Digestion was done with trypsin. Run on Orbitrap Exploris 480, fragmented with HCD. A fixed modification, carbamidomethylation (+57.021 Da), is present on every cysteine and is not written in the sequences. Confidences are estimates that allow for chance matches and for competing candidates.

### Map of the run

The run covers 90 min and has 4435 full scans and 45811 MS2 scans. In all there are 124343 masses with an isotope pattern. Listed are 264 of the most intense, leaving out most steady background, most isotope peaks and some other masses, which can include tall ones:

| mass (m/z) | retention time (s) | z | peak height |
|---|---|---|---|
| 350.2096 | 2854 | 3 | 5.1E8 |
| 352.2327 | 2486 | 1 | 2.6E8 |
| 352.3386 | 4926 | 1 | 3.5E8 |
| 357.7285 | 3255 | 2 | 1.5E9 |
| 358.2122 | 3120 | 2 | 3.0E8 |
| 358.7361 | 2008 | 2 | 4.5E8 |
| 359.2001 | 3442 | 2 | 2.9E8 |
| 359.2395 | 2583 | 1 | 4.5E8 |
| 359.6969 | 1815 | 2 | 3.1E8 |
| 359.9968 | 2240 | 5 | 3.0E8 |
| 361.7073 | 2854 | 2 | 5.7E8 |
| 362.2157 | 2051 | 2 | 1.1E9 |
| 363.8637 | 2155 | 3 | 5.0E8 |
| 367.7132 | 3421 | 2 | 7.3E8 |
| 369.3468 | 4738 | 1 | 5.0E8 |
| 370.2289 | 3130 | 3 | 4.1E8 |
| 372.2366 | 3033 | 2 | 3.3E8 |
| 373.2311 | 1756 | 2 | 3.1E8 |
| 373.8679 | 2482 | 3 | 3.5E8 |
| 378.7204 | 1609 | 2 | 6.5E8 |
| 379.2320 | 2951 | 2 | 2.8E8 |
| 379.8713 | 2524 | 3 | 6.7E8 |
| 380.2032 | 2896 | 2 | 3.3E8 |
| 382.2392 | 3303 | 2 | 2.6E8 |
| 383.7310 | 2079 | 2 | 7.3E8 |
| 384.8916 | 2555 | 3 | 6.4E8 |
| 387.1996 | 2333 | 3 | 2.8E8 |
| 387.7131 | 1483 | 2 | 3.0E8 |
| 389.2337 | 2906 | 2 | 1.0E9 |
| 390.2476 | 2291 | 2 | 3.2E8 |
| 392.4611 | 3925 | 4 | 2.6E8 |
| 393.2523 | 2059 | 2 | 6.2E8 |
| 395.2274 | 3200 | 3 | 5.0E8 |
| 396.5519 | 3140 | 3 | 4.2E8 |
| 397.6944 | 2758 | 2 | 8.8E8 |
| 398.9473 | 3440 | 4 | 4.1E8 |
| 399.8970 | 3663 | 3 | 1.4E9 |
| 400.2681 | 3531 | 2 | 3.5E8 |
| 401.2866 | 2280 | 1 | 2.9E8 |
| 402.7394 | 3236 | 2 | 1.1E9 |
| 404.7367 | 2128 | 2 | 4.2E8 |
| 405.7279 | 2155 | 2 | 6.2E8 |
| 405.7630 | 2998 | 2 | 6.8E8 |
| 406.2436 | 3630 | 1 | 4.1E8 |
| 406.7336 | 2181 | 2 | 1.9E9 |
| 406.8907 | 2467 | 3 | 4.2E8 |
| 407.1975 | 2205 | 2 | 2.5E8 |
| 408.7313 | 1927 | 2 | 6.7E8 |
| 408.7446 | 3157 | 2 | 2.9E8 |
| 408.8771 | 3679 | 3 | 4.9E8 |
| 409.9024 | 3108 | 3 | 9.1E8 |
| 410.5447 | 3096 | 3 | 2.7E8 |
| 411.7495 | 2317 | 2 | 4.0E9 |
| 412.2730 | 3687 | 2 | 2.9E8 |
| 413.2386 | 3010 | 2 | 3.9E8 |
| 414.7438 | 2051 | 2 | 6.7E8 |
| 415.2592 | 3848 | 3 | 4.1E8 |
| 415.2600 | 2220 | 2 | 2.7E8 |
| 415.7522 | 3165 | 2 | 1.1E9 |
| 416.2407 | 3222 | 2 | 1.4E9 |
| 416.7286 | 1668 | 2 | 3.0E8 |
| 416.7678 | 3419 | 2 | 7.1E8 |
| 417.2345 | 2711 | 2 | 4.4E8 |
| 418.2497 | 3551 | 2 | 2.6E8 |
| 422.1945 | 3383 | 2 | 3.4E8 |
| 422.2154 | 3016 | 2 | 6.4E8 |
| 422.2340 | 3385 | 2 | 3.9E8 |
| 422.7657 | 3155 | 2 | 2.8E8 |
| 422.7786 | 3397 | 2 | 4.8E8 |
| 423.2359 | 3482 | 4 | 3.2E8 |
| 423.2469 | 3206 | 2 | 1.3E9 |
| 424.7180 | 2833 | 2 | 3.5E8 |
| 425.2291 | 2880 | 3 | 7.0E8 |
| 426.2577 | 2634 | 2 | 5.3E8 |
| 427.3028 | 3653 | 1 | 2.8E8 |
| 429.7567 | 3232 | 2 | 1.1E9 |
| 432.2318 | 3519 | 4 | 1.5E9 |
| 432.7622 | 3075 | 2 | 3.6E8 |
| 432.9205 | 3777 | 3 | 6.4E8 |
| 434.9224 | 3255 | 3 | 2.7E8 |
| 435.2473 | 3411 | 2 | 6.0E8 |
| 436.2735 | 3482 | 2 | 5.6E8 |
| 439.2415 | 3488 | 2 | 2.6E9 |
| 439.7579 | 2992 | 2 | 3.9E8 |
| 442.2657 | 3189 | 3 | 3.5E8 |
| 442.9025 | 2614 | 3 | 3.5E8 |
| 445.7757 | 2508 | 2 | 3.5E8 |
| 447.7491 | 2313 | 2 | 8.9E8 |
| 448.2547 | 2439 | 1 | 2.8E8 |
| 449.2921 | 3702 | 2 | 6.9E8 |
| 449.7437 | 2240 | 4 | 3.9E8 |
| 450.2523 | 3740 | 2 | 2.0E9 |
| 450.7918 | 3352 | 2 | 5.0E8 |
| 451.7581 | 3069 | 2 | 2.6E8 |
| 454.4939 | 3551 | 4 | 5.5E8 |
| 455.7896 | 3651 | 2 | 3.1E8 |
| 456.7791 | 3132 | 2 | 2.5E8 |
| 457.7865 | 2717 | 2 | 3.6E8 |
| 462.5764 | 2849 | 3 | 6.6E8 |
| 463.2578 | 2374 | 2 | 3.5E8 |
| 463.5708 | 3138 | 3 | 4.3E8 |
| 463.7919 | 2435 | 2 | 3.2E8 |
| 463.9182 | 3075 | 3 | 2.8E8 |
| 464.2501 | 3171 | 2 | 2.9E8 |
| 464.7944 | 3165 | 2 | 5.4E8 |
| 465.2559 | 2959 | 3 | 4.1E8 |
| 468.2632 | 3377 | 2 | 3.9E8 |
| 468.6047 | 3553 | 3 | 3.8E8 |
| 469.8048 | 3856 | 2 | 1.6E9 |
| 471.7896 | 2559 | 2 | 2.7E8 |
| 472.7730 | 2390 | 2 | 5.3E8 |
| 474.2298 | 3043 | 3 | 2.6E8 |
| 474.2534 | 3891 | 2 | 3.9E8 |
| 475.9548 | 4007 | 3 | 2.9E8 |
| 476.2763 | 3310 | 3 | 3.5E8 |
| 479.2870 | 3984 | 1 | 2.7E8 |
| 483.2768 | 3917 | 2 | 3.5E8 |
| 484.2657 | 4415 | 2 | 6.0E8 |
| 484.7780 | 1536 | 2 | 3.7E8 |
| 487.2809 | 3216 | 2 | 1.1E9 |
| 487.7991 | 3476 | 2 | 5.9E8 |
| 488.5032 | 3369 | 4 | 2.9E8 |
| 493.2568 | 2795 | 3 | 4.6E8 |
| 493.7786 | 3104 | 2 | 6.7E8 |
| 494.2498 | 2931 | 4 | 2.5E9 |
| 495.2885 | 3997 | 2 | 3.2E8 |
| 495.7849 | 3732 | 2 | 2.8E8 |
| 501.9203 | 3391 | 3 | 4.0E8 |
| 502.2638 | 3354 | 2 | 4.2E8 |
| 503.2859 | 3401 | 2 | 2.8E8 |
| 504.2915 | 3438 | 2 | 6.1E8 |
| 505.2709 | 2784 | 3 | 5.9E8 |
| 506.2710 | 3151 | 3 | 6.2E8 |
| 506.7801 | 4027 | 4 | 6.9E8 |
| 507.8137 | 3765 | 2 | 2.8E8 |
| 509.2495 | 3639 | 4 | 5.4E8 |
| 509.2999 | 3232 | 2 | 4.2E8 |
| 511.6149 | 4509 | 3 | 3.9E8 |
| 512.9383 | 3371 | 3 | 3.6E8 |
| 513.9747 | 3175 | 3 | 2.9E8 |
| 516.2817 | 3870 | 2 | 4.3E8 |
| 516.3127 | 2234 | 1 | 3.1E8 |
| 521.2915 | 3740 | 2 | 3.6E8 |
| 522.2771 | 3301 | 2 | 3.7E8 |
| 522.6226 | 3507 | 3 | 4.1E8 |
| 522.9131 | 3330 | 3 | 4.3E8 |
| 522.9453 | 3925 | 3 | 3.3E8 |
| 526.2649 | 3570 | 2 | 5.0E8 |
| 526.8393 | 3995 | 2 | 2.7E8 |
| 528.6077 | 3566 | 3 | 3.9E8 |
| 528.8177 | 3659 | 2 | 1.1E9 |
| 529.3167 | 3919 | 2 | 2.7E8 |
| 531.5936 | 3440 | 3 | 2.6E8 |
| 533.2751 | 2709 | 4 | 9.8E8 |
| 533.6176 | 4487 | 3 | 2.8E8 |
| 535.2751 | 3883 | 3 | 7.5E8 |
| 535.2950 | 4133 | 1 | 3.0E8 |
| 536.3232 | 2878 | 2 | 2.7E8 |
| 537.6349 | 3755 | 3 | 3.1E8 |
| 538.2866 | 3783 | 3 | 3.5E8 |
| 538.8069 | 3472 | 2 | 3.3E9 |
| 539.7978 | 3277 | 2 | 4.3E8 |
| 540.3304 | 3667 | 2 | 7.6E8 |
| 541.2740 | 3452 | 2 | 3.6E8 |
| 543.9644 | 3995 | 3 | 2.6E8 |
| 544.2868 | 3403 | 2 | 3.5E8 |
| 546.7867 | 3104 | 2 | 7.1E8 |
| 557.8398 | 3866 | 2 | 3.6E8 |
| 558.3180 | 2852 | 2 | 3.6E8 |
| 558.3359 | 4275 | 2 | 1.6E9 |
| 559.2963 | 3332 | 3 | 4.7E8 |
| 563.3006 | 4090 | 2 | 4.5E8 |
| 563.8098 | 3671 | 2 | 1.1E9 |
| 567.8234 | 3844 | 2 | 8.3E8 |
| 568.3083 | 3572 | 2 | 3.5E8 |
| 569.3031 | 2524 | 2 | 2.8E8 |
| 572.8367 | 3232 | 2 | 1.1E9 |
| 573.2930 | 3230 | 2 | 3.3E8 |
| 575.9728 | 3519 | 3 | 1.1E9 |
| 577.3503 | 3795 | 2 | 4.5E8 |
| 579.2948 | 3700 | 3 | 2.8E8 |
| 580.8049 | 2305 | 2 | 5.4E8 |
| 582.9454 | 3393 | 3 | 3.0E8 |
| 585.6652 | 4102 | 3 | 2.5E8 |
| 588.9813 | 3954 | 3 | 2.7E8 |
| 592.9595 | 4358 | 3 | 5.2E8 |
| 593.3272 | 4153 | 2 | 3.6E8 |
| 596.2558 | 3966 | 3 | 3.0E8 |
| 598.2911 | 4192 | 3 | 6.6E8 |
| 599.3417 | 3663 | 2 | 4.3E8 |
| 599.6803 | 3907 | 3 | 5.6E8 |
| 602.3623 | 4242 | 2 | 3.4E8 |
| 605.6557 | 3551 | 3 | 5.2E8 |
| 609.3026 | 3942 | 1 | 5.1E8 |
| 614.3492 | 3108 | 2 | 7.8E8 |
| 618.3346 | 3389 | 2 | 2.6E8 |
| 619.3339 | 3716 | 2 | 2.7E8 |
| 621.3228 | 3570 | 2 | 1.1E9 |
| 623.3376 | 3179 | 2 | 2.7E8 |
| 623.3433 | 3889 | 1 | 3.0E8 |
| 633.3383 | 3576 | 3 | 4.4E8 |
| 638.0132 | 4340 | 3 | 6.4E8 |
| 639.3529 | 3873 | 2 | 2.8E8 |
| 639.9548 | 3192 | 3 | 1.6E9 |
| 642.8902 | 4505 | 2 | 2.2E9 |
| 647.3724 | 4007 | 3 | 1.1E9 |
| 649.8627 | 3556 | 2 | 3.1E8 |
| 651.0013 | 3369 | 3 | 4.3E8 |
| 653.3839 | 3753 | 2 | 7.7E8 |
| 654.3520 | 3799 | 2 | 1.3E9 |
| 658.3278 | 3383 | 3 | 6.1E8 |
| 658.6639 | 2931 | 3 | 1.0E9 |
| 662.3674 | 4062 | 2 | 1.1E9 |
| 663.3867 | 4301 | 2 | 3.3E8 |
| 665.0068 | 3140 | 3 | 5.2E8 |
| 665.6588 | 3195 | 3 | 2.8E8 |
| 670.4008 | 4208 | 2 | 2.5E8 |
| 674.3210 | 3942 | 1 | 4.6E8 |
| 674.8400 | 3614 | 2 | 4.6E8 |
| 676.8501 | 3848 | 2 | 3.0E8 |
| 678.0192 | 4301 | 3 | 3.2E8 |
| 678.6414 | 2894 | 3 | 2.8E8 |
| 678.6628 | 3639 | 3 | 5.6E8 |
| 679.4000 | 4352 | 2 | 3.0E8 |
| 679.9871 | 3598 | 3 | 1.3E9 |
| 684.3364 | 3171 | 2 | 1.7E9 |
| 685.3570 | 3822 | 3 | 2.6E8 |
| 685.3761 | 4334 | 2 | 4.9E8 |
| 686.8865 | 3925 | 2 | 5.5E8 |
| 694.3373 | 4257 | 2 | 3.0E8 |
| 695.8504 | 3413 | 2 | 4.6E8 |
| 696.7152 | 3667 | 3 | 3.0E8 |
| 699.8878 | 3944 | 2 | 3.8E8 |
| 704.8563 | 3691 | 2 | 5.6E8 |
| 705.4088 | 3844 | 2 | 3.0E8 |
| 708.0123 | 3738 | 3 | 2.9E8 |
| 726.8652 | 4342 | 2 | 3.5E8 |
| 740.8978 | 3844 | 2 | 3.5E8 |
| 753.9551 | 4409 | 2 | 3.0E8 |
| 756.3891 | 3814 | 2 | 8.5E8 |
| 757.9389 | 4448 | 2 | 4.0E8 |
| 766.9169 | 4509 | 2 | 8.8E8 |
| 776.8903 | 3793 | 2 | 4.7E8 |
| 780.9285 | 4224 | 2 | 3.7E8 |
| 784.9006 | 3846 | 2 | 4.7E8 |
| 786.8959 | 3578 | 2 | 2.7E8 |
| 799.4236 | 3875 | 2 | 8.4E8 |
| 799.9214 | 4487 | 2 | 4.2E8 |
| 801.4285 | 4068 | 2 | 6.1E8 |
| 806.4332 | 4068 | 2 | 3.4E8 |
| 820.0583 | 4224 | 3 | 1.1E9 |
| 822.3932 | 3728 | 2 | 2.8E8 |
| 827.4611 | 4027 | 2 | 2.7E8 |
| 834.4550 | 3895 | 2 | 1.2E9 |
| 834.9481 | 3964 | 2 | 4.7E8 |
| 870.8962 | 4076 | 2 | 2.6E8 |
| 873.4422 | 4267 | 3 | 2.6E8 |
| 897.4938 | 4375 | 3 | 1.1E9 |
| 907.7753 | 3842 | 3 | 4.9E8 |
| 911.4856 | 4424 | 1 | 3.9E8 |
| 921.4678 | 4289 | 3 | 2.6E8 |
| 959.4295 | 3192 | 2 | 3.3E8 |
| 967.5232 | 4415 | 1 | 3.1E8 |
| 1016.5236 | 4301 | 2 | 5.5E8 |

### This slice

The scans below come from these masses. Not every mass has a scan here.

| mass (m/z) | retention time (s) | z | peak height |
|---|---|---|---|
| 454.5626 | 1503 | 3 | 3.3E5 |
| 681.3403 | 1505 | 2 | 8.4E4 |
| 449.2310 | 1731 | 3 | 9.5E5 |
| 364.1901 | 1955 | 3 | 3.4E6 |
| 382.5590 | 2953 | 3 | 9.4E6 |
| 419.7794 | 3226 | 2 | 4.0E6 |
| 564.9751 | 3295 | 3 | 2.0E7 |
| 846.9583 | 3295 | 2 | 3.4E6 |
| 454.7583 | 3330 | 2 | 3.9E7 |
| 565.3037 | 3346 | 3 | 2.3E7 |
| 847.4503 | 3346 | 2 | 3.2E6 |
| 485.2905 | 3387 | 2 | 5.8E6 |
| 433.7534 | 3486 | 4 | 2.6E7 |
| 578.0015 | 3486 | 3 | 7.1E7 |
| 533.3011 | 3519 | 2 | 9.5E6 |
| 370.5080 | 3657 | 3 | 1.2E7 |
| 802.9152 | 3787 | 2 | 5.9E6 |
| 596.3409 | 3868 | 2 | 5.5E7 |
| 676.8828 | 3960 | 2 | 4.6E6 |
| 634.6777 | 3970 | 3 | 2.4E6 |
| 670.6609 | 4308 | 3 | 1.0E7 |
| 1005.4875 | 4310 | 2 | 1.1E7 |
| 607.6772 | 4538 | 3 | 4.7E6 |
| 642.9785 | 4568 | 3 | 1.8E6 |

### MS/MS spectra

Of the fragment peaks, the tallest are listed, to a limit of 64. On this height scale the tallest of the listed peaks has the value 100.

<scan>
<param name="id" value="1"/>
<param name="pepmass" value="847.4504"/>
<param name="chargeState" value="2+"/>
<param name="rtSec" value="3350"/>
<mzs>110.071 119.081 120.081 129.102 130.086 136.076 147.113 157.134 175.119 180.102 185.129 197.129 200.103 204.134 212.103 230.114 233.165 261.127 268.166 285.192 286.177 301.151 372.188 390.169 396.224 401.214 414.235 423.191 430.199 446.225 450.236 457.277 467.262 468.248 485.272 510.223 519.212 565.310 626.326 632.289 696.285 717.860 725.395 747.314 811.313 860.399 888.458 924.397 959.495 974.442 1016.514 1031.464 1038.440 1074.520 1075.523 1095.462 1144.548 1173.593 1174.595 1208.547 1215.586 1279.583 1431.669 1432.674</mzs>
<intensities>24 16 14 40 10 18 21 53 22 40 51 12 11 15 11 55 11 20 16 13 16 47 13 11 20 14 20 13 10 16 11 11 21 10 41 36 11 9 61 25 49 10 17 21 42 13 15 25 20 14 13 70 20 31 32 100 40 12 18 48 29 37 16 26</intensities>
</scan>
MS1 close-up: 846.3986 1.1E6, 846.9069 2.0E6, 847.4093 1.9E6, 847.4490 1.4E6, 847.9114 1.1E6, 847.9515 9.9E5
Sequence: no peptide assigned

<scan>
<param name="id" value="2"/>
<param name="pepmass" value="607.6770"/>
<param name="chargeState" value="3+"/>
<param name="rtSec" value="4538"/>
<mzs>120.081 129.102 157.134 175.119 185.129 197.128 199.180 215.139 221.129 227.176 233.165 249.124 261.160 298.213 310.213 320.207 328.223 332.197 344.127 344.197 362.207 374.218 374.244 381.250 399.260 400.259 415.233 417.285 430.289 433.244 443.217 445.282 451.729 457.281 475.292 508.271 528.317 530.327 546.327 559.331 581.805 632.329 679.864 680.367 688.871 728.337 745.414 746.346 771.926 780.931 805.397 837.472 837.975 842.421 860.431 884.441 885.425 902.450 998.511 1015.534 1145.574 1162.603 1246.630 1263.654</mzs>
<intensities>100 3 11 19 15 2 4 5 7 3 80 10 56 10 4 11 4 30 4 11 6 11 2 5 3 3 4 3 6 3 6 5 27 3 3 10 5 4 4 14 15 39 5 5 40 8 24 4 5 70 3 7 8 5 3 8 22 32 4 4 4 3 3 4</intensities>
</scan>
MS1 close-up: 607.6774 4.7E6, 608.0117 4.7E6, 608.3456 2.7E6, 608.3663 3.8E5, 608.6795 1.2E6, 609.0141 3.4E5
Sequence: FLALLTFLPMDEVRR - 0.99
Assigned peaks: immonium F (120.081); internal LA-CO (157.134); y1 (175.119); internal LA (185.129); internal LT-H2O (197.128); internal LL-CO (199.180); internal LT (215.139); internal TF-CO (221.129); internal LL (227.176); a2 (233.165); internal TF (249.124); b2 (261.160); internal LAL (298.213); internal LLT-H2O (310.213); internal LLT (328.223); b3 (332.197); internal PMD (344.127); internal LTF-H2O (344.197); internal LTF (362.207); internal ALLT (399.260); a4 (417.285); y3 (430.289); y7-NH3++ (443.217); b4 (445.282); y7++ (451.729); internal LLTF (475.292); y8++ (508.271); y4 (559.331); y9++ (581.805); y10++ (632.329); y11-H2O++ (679.864); y11-H2O++ isotope (680.367); y11++ (688.871); internal PMDEVR (728.337); y12++ (745.414); y13-H2O++ (771.926); y13++ (780.931); y6 (805.397); y14++ (837.472); y14++ isotope (837.975); y7-H2O (884.441); y7-NH3 (885.425); y7 (902.450); y8-NH3 (998.511); y8 (1015.534); y9-NH3 (1145.574); y9 (1162.603); y10-NH3 (1246.630); y10 (1263.654)

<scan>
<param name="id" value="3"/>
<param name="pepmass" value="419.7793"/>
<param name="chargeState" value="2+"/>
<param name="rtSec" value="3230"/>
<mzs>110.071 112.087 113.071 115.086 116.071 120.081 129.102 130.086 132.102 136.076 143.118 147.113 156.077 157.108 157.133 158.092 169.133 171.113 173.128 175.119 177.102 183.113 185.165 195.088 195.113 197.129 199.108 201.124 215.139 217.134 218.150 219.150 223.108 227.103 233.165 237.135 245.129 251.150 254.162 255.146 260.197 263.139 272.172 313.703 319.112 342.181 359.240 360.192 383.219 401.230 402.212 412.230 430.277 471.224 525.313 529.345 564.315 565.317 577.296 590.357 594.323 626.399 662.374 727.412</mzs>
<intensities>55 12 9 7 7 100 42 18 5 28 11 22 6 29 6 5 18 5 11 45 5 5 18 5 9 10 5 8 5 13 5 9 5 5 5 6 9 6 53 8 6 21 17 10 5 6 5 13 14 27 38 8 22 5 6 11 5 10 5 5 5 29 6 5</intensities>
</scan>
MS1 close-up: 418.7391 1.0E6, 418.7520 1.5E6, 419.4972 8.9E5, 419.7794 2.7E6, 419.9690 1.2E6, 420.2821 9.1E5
Sequence: VIPVALAR - 0.40; VIPVAIAR - 0.40; other - 0.20
I/L variants: identical fragment masses.
Assigned peaks, assuming the first: immonium R-NH3 (112.087); y1-H2O (157.108); y1-NH3 (158.092); y1 (175.119); a2 (185.165); y6++ (313.703); y3 (359.240); y4 (430.277); y5 (529.345); y6 (626.399)

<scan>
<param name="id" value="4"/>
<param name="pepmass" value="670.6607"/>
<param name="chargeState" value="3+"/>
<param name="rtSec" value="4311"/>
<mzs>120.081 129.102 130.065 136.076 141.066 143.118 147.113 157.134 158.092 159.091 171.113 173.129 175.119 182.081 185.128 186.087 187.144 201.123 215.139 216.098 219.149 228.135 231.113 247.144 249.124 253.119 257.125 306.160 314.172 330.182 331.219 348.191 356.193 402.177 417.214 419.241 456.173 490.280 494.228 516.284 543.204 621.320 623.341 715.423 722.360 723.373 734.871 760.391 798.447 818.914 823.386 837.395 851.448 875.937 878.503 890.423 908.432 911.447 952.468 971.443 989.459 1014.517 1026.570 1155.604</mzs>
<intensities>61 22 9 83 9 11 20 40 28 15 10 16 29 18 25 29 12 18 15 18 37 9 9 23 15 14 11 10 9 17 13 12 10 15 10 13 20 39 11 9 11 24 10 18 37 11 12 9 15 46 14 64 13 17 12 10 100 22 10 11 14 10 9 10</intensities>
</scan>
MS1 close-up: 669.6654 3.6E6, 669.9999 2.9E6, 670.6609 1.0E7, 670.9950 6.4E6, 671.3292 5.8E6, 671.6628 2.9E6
Sequence: VFTVSPEDNIADTMALMR - 0.99
Assigned peaks: immonium F (120.081); internal IA-CO (157.134); y1-NH3 (158.092); internal TV-CO (173.129); y1 (175.119); internal IA (185.128); internal TV (201.123); a2 (219.149); internal NI (228.135); internal FT-H2O (231.113); b2 (247.144); internal FT (249.124); y2 (306.160); b3-H2O (330.182); b3 (348.191); internal TMAL (417.214); y3 (419.241); internal PEDN (456.173); y4 (490.280); b5-H2O (516.284); y5 (621.320); y6 (722.360); b7 (760.391); y15-NH3++ (823.386); y7 (837.395); y8-H2O (890.423); y8 (908.432); b9-H2O (971.443); b9 (989.459)

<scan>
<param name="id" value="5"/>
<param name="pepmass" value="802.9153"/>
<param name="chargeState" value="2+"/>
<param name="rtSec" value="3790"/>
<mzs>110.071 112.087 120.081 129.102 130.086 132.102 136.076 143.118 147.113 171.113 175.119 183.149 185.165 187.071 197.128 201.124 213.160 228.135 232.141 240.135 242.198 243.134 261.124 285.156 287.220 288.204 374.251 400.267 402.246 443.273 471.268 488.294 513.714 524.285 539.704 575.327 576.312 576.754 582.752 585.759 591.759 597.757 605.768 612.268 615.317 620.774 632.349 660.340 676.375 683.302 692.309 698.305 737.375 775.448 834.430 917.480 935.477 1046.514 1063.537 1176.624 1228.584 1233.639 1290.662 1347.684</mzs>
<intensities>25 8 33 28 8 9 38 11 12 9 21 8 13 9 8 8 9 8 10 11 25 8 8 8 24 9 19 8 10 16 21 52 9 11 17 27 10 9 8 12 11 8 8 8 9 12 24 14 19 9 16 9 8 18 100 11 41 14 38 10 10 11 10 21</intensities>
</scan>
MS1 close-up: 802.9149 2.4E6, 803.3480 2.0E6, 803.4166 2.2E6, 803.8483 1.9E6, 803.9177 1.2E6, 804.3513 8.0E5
Sequence: GTVGGGLQTPGFMGIGR - 0.99
Assigned peaks: immonium R-NH3 (112.087); immonium F (120.081); y1 (175.119); internal GGL (228.135); y2 (232.141); b3-H2O (240.135); internal GGGL (285.156); y4 (402.246); b7-H2O (524.285); y7 (737.375); y8 (834.430); y9 (935.477); y10-NH3 (1046.514); y10 (1063.537); y11 (1176.624); y12 (1233.639); y13 (1290.662); y14 (1347.684)

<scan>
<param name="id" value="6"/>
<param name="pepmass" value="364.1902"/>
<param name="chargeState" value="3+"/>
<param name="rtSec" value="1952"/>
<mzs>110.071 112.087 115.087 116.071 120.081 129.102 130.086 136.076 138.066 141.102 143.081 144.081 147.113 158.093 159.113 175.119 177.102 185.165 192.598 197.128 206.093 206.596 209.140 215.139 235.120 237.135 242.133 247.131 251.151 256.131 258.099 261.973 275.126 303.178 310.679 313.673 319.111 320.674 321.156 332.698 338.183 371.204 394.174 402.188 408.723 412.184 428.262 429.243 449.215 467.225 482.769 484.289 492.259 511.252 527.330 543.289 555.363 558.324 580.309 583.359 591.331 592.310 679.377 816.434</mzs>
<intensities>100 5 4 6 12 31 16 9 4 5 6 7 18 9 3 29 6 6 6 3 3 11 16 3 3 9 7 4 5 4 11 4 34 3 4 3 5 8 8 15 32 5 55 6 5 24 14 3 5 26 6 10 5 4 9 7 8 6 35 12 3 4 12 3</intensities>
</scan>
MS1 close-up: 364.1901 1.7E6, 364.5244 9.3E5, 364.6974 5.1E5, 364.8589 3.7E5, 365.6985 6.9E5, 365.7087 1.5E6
Sequence: HHHVIEYR - 0.99
Assigned peaks: immonium H (110.071); immonium R-NH3 (112.087); immonium Y (136.076); b2++ (138.066); y1-NH3 (158.093); y1 (175.119); b3++ (206.596); internal HV-CO (209.140); internal HV (237.135); a2 (247.131); b4++ (256.131); b2 (275.126); y2-NH3 (321.156); y2 (338.183); b3-H2O (394.174); y6++ (408.723); b3 (412.184); y3-H2O (449.215); y3 (467.225); b4 (511.252); y4 (580.309); y5 (679.377); y6 (816.434)

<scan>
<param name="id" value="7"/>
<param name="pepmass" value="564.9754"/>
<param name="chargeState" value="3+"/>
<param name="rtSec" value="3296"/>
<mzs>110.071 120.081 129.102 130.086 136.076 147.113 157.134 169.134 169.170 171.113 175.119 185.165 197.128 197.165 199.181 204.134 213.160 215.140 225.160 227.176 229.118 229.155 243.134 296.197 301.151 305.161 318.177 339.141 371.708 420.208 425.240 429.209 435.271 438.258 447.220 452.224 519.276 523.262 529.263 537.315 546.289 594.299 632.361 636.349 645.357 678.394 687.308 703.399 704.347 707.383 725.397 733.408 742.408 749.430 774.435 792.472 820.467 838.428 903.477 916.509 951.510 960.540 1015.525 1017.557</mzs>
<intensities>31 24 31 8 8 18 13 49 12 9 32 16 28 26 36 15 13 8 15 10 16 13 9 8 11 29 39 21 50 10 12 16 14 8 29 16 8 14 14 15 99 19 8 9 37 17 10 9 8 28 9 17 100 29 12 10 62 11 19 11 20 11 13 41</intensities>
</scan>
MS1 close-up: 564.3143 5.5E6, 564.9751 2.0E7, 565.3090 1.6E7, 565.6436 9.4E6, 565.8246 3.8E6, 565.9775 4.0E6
Sequence: LLSNHIAAMPVVENGK - 0.99
Assigned peaks: immonium H (110.071); y1-H2O (129.102); y1-NH3 (130.086); y1 (147.113); internal PV-CO (169.134); internal PV (197.128); a2 (199.181); y2 (204.134); b2 (227.176); internal VE (229.118); b3-H2O (296.197); y3-NH3 (301.151); y3 (318.177); internal SNH (339.141); y7++ (371.708); internal PVVE (425.240); y4-H2O (429.209); y4 (447.220); internal LSNH (452.224); y5-NH3 (529.263); y5 (546.289); y6 (645.357); b6 (678.394); y7 (742.408); b7 (749.430); a8 (792.472); b8 (820.467); b9 (951.510); y10 (1015.525)

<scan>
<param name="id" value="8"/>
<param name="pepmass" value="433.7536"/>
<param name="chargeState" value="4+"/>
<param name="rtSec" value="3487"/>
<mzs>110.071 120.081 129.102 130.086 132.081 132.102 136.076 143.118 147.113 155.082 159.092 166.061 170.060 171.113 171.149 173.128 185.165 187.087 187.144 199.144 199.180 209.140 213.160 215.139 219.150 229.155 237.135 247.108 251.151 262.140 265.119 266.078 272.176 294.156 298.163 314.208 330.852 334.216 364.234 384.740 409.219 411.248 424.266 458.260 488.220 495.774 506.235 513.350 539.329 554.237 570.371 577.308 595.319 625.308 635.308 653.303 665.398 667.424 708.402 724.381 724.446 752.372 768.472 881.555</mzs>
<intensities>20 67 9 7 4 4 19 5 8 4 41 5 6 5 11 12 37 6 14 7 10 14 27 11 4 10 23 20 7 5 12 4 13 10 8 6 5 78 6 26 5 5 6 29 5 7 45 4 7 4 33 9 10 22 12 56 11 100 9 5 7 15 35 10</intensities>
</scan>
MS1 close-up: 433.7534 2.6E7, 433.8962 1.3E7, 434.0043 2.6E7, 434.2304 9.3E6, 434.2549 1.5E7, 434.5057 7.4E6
Sequence: HVGPDFVVITPGIRPK - 0.99
Assigned peaks: immonium H (110.071); immonium F (120.081); y1-H2O (129.102); y1-NH3 (130.086); internal GI-CO (143.118); y1 (147.113); internal GP (155.082); internal GI (171.113); internal VV-CO (171.149); internal VI-CO (185.165); internal IT-CO (187.144); internal VV (199.144); a2 (209.140); internal VI (213.160); internal IT (215.139); b2 (237.135); b3 (294.156); internal VIT (314.208); y6++ (334.216); y7++ (384.740); internal PGIR (424.266); b5-H2O (488.220); b5 (506.235); y4 (513.350); y5 (570.371); a6 (625.308); b6 (653.303); y6 (667.424); a7 (724.381); b7 (752.372); y7 (768.472); y8 (881.555)

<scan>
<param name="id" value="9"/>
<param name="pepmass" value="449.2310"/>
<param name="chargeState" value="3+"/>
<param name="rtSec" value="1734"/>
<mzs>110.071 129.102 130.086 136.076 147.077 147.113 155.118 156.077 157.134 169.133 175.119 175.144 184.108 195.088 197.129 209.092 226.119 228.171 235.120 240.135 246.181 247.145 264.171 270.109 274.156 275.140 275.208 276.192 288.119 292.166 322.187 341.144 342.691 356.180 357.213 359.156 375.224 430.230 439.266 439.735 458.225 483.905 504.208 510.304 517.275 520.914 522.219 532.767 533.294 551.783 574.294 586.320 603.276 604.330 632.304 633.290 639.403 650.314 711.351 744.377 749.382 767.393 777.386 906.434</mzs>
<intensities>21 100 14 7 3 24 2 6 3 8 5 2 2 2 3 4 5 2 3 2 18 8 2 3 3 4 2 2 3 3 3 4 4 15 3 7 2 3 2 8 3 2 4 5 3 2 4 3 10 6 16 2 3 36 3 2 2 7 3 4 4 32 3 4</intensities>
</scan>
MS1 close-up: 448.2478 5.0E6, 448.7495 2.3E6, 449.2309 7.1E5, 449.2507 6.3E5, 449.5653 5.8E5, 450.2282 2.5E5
Sequence: DKPVEDQQMKK - 0.90
Assigned peaks: y1-H2O (129.102); y1-NH3 (130.086); y1 (147.113); b2-H2O (226.119); y2 (275.208); y4-NH3 (517.275); y9++ (551.783); y6 (777.386); y7 (906.434)

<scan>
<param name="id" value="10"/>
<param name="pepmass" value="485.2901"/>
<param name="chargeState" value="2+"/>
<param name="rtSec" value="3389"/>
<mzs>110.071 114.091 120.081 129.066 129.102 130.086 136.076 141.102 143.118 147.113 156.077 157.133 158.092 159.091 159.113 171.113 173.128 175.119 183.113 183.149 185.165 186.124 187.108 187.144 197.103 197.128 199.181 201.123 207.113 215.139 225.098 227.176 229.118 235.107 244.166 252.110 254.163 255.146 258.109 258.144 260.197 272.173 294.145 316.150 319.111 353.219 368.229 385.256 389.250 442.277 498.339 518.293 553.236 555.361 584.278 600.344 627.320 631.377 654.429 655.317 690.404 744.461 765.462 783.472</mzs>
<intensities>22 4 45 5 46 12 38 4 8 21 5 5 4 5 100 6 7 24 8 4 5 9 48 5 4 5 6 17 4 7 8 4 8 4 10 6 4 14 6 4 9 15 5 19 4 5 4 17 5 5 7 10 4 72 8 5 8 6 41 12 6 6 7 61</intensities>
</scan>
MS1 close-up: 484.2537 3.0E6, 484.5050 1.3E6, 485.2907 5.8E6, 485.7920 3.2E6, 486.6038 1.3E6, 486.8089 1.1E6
Sequence: SVEVGILPR - 0.99
Assigned peaks: internal GI-CO (143.118); y1-NH3 (158.092); a2 (159.113); internal GI (171.113); y1 (175.119); b2 (187.108); internal IL-CO (199.181); internal VE-CO (201.123); internal IL (227.176); internal VE (229.118); y2-H2O (254.163); y2-NH3 (255.146); y2 (272.173); b3 (316.150); y3-NH3 (368.229); y3 (385.256); y4 (498.339); y5 (555.361); y6 (654.429); y7-H2O (765.462); y7 (783.472)

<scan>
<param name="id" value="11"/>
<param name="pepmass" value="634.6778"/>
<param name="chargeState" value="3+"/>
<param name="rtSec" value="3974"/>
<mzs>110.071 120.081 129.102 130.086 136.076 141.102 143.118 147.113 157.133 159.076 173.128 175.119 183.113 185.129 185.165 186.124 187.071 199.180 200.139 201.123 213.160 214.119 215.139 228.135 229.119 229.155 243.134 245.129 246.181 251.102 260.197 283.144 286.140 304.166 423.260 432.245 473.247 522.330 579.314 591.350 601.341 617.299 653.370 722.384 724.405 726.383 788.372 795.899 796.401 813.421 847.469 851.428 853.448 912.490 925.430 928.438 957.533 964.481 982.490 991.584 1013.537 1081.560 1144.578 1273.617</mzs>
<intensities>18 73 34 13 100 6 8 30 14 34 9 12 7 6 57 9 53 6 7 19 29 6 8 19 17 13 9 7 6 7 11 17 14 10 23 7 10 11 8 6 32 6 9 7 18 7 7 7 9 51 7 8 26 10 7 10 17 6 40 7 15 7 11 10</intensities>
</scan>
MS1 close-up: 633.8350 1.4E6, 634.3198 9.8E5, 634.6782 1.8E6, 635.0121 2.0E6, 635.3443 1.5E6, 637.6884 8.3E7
Sequence: LVVGFIEMTVPDKPNSR - 0.99
Assigned peaks: immonium F (120.081); y1 (175.119); a2 (185.165); b2 (213.160); internal VGF (304.166); y4 (473.247); y5 (601.341); y14++ (795.899); y7-NH3 (796.401); y7 (813.421); y8 (912.490); y9 (1013.537); y10 (1144.578); y11 (1273.617)

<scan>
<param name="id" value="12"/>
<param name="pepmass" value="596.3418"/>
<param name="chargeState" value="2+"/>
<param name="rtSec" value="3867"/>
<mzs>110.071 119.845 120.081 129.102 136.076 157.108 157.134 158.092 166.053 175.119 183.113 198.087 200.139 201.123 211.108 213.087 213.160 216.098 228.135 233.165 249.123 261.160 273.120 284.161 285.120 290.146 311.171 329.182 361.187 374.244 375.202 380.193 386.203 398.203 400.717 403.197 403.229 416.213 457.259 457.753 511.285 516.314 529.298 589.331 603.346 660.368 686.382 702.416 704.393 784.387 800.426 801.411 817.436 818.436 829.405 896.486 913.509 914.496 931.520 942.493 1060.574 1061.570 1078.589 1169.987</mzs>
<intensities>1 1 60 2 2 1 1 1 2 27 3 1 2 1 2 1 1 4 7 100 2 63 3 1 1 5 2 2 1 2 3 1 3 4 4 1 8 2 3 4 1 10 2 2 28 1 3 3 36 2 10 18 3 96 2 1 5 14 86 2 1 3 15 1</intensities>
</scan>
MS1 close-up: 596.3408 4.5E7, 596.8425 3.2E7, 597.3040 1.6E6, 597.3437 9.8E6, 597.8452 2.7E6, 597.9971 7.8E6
Sequence: LFINTSLIDR - 0.99
Assigned peaks: immonium F (120.081); y1-H2O (157.108); y1-NH3 (158.092); y1 (175.119); internal SL-H2O (183.113); internal NT-H2O (198.087); internal IN-CO (200.139); internal SL (201.123); internal NT (216.098); internal IN (228.135); a2 (233.165); b2 (261.160); y2-NH3 (273.120); y2 (290.146); internal INT-H2O (311.171); internal INT (329.182); b3 (374.244); internal FIN (375.202); y3-NH3 (386.203); y7-H2O++ (400.717); y3 (403.229); internal INTS (416.213); y8-H2O++ (457.259); y8-NH3++ (457.753); y4 (516.314); b5 (589.331); y5 (603.346); y6-H2O (686.382); y6 (704.393); y7-H2O (800.426); y7-NH3 (801.411); y7 (818.436); y8-H2O (913.509); y8-NH3 (914.496); y8 (931.520); y9-H2O (1060.574); y9-NH3 (1061.570); y9 (1078.589)

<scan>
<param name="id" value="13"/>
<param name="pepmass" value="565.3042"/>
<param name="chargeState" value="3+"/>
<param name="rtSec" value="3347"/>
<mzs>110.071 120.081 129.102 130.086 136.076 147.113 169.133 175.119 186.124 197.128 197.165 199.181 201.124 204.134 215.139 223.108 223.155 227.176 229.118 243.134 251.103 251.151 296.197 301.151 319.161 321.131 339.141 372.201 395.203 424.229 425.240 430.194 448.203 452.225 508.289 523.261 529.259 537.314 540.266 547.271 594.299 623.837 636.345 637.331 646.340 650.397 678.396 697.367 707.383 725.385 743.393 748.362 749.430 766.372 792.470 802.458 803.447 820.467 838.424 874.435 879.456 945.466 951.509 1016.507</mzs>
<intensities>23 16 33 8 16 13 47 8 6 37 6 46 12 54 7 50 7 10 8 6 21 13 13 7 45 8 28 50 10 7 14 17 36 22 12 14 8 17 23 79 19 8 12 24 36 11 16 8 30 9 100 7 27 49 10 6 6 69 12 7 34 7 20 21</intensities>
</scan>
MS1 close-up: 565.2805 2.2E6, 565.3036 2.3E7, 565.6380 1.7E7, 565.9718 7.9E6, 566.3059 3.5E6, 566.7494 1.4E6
Relative to scan 7, the neutral mass is about 0.99 Da heavier. Recurring here: scan 7's b2, b6, b7, b8, b9, y1 and y2. Moved by the same mass: that scan's y3 to 319.161, y4 to 448.203, y5 to 547.271, y6 to 646.340, y7 to 743.393.
Sequence: LLSNHIAAMPVVEN(+0.98)GK - 0.99
Assigned peaks: immonium H (110.071); y1-H2O (129.102); y1-NH3 (130.086); y1 (147.113); internal PV-CO (169.133); y2-H2O (186.124); internal PV (197.128); a2 (199.181); internal LS (201.124); y2 (204.134); internal HI-CO (223.155); b2 (227.176); internal VE (229.118); internal HI (251.151); b3-H2O (296.197); y3-H2O (301.151); y3 (319.161); internal SNH-H2O (321.131); internal SNH (339.141); y7++ (372.201); internal PVVE (425.240); y4-H2O (430.194); y4 (448.203); internal LSNH (452.225); y5-H2O (529.259); internal PVVEN(+0.98) (540.266); y5 (547.271); y6 (646.340); a6 (650.397); b6 (678.396); y7-H2O (725.385); y7 (743.393); b7 (749.430); a8 (792.470); b8-H2O (802.458); b8-NH3 (803.447); b8 (820.467); y8 (874.435); y9 (945.466); b9 (951.509); y10 (1016.507)

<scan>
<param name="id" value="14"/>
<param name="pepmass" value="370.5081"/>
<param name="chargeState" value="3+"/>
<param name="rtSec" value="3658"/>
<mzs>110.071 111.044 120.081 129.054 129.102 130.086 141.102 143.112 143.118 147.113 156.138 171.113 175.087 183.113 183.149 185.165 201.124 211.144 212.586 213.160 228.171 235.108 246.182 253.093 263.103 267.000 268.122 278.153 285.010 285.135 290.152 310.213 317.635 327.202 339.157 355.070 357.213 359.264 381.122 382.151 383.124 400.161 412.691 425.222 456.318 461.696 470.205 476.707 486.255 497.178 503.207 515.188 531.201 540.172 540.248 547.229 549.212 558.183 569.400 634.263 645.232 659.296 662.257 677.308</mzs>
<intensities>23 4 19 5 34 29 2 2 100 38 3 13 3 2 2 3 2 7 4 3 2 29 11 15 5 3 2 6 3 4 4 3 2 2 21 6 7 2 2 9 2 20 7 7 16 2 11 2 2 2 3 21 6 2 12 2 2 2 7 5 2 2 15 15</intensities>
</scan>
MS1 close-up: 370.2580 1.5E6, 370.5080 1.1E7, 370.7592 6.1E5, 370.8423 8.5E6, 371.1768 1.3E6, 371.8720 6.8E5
Sequence: GLDFHDFMK - 0.99
Assigned peaks: immonium H (110.071); immonium F (120.081); y1-H2O (129.102); y1-NH3 (130.086); a2 (143.118); y1 (147.113); b2 (171.113); internal DF-CO (235.108); internal HD (253.093); internal DF (263.103); y2 (278.153); internal FH (285.135); y5++ (339.157); internal DFH (400.161); y6++ (412.691); y3 (425.222); y7-NH3++ (461.696); y7++ (470.205); internal DFHD (515.188); internal HDFM (531.201); y4 (540.248); internal FHDF (547.229); y5-H2O (659.296); y5 (677.308)

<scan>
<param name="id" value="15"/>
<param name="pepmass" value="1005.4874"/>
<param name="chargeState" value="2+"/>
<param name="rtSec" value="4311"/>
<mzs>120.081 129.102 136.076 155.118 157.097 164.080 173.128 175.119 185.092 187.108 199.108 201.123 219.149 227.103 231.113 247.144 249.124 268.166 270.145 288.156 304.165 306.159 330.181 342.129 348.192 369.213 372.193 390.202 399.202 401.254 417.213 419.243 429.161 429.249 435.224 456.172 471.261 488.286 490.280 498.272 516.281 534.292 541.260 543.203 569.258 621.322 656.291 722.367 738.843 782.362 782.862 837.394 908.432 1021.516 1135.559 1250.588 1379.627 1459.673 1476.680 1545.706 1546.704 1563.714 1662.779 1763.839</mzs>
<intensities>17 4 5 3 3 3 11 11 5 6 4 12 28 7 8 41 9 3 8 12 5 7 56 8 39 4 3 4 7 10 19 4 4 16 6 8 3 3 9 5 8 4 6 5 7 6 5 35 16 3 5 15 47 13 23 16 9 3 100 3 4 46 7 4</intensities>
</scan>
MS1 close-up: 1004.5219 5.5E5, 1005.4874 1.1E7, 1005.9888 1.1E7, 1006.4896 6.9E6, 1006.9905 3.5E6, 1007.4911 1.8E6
The same neutral mass as scan 4, at another charge and at about the same time. Recurring here: scan 4's y1, y2, y3, y4, y5, y6, y7 and y8.
Sequence: VFTVSPEDNIADTMALMR - 0.99
Assigned peaks: immonium F (120.081); internal SP-CO (157.097); internal TV-CO (173.128); y1 (175.119); internal SP (185.092); internal VS (187.108); internal PE-CO (199.108); internal TV (201.123); a2 (219.149); internal PE (227.103); internal FT-H2O (231.113); b2 (247.144); internal FT (249.124); internal TVS-H2O (270.145); internal TVS (288.156); y2 (306.159); b3-H2O (330.181); internal PED (342.129); b3 (348.192); internal TMAL (417.213); y3 (419.243); internal SPED (429.161); b4-H2O (429.249); internal FTVS (435.224); internal PEDN (456.172); y4 (490.280); b5-H2O (516.281); b5 (534.292); internal PEDNI (569.258); y5 (621.322); y6 (722.367); y13++ (738.843); y14++ (782.362); y14++ isotope (782.862); y7 (837.394); y8 (908.432); y9 (1021.516); y10 (1135.559); y11 (1250.588); y12 (1379.627); y13 (1476.680); y14-H2O (1545.706); y14-H2O isotope (1546.704); y14 (1563.714); y15 (1662.779); y16 (1763.839)

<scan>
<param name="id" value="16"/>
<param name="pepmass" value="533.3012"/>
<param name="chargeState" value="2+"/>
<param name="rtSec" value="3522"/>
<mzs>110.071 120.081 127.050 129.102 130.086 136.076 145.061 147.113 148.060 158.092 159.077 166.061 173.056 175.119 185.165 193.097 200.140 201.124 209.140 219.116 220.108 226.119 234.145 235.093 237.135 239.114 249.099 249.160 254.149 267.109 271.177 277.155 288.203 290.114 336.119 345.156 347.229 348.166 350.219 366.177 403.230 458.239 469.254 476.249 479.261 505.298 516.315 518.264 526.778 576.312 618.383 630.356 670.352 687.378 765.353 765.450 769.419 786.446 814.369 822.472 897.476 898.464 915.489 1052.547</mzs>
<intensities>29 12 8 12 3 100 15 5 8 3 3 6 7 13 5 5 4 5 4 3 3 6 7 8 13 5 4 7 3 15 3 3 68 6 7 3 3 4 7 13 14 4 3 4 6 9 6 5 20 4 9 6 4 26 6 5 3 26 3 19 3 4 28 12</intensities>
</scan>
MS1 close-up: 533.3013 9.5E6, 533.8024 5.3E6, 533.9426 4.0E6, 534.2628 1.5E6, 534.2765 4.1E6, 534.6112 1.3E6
Sequence: GSVGFISAISK - 0.99
Assigned peaks: immonium F (120.081); b2-H2O (127.050); y1-H2O (129.102); y1-NH3 (130.086); b2 (145.061); y1 (147.113); b3-H2O (226.119); y2 (234.145); y3 (347.229); y8-NH3++ (403.230); y5 (505.298); y6 (618.383); y7 (765.450); y8 (822.472)
Apparently also in the isolation window: DGYIVHEVGNIDLR (3+, m/z 533.94): b2 (173.056); y1 (175.119); y2 (288.203); b3 (336.119); y4 (516.315); y5 (630.356); y6 (687.378); y7 (786.446); b7 (814.369); y8 (915.489); y9 (1052.547)

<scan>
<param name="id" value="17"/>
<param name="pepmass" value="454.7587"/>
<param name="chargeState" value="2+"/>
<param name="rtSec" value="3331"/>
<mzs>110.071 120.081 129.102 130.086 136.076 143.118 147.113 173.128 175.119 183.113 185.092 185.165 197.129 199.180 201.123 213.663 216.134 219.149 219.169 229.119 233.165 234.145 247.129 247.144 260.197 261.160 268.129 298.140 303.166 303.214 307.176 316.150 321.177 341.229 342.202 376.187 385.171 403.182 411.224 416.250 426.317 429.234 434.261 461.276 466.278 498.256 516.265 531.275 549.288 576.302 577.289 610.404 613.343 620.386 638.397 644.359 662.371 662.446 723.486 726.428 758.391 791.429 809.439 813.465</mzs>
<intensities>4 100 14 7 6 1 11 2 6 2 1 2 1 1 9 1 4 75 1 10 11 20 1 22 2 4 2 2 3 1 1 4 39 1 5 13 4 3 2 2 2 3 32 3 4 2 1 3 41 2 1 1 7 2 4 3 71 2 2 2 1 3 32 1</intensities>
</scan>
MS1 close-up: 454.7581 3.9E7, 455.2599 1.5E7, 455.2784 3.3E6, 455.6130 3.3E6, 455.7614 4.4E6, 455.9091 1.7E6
Sequence: VFIDISSK - 0.99
Assigned peaks: immonium F (120.081); y1-H2O (129.102); y1-NH3 (130.086); y1 (147.113); internal IS-CO (173.128); internal IS-H2O (183.113); internal IS (201.123); y2-H2O (216.134); a2 (219.149); internal ID (229.119); internal FI-CO (233.165); y2 (234.145); b2 (247.144); internal FI (261.160); internal DIS-H2O (298.140); y3-H2O (303.166); internal DIS (316.150); y3 (321.177); internal IDI (342.202); internal FID (376.187); internal DISS (403.182); y4-H2O (416.250); internal IDIS (429.234); y4 (434.261); y5-H2O (531.275); y5 (549.288); y6-H2O (644.359); y6 (662.371); y7-H2O (791.429); y7 (809.439)

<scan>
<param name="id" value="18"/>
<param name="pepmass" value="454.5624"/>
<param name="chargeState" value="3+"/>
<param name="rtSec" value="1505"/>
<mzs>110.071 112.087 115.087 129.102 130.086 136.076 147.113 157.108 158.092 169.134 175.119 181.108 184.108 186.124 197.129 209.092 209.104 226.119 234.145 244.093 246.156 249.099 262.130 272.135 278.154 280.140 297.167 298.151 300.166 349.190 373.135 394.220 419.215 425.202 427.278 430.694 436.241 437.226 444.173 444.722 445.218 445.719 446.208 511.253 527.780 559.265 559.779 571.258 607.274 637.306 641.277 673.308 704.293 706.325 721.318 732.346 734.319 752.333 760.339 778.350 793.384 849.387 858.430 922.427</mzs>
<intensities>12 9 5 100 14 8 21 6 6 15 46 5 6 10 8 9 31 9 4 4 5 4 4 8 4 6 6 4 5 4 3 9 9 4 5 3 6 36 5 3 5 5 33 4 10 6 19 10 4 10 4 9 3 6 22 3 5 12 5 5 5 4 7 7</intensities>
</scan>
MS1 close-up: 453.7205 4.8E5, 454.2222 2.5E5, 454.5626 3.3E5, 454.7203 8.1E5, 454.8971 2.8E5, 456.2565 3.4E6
Against scan 9, the neutral mass is about 15.99 Da heavier. Shared peaks include that scan's y1. Moved by the same mass, divided by the ion's charge: scan 9's y6 to 793.384, y7 to 922.427, y9++ to 559.779.
Sequence: DKPVEDQQM(+15.99)KK - 0.90
Assigned peaks: y1-H2O (129.102); y1-NH3 (130.086); y1 (147.113); b2-H2O (226.119); y8++ (511.253); y9-CH4SO++ (527.780); y9++ (559.779); y6 (793.384); y7-CH4SO (858.430); y7 (922.427)

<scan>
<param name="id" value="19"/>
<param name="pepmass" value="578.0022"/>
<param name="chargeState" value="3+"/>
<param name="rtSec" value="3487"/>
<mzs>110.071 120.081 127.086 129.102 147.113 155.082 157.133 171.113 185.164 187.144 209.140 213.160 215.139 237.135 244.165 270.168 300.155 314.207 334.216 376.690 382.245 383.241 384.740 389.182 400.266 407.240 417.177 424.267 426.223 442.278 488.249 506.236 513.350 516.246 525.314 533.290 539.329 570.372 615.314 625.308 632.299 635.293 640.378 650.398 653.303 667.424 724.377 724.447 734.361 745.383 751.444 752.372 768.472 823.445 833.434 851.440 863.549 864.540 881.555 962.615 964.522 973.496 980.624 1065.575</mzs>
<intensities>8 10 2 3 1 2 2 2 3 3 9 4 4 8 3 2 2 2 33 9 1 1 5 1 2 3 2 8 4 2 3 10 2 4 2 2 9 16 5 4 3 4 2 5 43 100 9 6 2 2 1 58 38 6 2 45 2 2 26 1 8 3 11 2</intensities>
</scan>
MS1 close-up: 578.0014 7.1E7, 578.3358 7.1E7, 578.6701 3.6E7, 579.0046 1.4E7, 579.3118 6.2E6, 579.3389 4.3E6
Same neutral mass as scan 8, in a different charge state and at about the same time. Recurring here: that scan's y1, y4, y5, y6, y6++, y7, y7++ and y8.
Sequence: HVGPDFVVITPGIRPK - 0.99
Assigned peaks: immonium H (110.071); immonium F (120.081); internal GP-CO (127.086); y1-H2O (129.102); y1 (147.113); internal GP (155.082); internal GI (171.113); internal VI-CO (185.164); internal IT-CO (187.144); a2 (209.140); internal VI (213.160); internal IT (215.139); b2 (237.135); y2 (244.165); internal VIT (314.207); y6++ (334.216); b7++ (376.690); y3-NH3 (383.241); y7++ (384.740); y3 (400.266); internal GPDF (417.177); internal PGIR (424.267); b8++ (426.223); b5 (506.236); y4 (513.350); b10++ (533.290); y5 (570.372); a6 (625.308); b6-H2O (635.293); y6-NH3 (650.398); b6 (653.303); y6 (667.424); a7 (724.377); b7-H2O (734.361); y7-NH3 (751.444); b7 (752.372); y7 (768.472); a8 (823.445); b8-H2O (833.434); b8 (851.440); y8-H2O (863.549); y8 (881.555); y9-H2O (962.615); b9 (964.522); y9 (980.624); b10 (1065.575)

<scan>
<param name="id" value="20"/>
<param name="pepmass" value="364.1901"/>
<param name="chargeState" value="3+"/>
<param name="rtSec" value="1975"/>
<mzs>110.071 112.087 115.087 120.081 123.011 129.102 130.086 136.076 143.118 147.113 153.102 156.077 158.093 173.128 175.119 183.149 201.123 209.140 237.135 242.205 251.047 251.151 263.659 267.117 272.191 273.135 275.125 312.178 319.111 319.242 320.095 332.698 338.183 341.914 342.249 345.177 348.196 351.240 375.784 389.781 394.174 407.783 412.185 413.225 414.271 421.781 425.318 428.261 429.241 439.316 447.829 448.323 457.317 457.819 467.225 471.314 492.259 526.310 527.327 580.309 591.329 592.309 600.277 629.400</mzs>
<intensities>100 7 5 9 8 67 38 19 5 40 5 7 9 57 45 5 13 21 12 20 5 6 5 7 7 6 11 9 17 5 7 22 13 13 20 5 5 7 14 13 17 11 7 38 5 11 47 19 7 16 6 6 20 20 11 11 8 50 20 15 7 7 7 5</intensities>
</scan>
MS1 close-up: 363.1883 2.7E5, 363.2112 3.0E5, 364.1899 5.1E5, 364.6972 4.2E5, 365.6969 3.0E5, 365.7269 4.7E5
The same precursor as scan 6 and at about the same time. Shared peaks include scan 6's b2, b3, y1, y2, y3 and y4.
Sequence: HHHVIEYR - 0.99
Assigned peaks: immonium H (110.071); immonium R-NH3 (112.087); immonium Y (136.076); y1-NH3 (158.093); y1 (175.119); b2 (275.125); y2 (338.183); b3-H2O (394.174); b3 (412.185); y3 (467.225); y4 (580.309)

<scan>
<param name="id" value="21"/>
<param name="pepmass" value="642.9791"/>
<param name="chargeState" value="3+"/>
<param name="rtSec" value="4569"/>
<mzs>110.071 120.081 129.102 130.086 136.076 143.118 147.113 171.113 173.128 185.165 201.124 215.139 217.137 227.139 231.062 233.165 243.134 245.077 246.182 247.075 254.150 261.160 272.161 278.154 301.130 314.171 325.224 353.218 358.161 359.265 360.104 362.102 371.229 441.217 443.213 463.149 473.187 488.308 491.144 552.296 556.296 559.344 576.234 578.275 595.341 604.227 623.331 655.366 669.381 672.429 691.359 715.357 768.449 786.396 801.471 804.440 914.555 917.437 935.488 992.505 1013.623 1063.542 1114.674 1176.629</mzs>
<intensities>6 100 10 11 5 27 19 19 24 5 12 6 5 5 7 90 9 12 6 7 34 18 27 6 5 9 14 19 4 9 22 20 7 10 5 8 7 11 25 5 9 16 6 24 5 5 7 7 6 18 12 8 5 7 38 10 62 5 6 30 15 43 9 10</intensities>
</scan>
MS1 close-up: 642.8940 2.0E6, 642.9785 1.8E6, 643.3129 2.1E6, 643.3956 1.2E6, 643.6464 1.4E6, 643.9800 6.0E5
Sequence: FIMDDEIAGMLLHYMK - 0.99
Assigned peaks: immonium H (110.071); immonium F (120.081); y1-H2O (129.102); y1-NH3 (130.086); immonium Y (136.076); y1 (147.113); a2 (233.165); b2 (261.160); y2 (278.154); internal EIA (314.171); internal DEI (358.161); internal DDE (360.104); internal MDD (362.102); y3 (441.217); internal DDEI (473.187); internal MDDE (491.144); y4 (578.275); y5 (691.359); y6 (804.440); y7 (935.488); y8 (992.505); y9 (1063.542); y10 (1176.629)
Apparently also in the isolation window: GLTVLELAELVK (2+, m/z 642.89): b2 (171.113); y2 (246.182); b3 (272.161); y3 (359.265); b4 (371.229); y4 (488.308); y5 (559.344); y6 (672.429); y7 (801.471); y8 (914.555); y9 (1013.623); y10 (1114.674)

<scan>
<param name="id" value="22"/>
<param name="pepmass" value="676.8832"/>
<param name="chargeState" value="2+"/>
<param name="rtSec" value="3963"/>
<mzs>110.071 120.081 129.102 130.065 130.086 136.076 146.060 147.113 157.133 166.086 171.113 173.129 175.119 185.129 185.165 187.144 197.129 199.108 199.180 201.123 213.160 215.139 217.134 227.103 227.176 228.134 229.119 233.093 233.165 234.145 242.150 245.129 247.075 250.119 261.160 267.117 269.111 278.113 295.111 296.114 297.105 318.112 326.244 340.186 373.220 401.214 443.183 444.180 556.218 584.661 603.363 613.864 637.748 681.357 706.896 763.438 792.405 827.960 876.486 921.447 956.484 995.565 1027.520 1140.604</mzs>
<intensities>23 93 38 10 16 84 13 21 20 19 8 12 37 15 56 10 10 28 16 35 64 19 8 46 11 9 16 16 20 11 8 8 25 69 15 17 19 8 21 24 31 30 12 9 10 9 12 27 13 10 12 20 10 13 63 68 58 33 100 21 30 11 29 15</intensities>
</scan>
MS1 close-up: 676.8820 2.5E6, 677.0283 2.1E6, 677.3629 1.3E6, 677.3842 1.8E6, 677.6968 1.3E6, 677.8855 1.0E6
Sequence: VLLAGAFGNYISK - 0.99
Assigned peaks: immonium F (120.081); y1-H2O (129.102); y1-NH3 (130.086); immonium Y (136.076); y1 (147.113); a2 (185.165); b2 (213.160); y2 (234.145); internal LAG (242.150); b3 (326.244); y6 (681.357); y9 (956.484); y10 (1027.520); y11 (1140.604)

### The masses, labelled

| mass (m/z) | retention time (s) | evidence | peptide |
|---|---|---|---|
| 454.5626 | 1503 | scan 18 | DKPVEDQQM(+15.99)KK |
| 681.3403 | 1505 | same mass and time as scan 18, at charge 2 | DKPVEDQQM(+15.99)KK |
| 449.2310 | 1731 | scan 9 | DKPVEDQQMKK |
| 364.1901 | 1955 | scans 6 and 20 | HHHVIEYR |
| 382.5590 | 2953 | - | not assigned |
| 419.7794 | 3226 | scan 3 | VIPVALAR (I or L uncertain) |
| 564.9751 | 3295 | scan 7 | LLSNHIAAMPVVENGK |
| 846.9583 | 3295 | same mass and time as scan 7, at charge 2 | LLSNHIAAMPVVENGK |
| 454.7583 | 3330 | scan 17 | VFIDISSK |
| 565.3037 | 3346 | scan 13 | LLSNHIAAMPVVEN(+0.98)GK |
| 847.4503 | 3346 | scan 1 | not assigned |
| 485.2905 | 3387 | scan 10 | SVEVGILPR |
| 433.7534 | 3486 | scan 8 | HVGPDFVVITPGIRPK |
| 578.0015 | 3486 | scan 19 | HVGPDFVVITPGIRPK |
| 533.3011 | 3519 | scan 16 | GSVGFISAISK |
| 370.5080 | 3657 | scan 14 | GLDFHDFMK |
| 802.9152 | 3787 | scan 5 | GTVGGGLQTPGFMGIGR |
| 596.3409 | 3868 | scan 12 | LFINTSLIDR |
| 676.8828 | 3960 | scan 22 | VLLAGAFGNYISK |
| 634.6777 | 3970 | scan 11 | LVVGFIEMTVPDKPNSR |
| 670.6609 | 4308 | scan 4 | VFTVSPEDNIADTMALMR |
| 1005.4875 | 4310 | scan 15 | VFTVSPEDNIADTMALMR |
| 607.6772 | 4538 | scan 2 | FLALLTFLPMDEVRR |
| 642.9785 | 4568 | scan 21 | FIMDDEIAGMLLHYMK |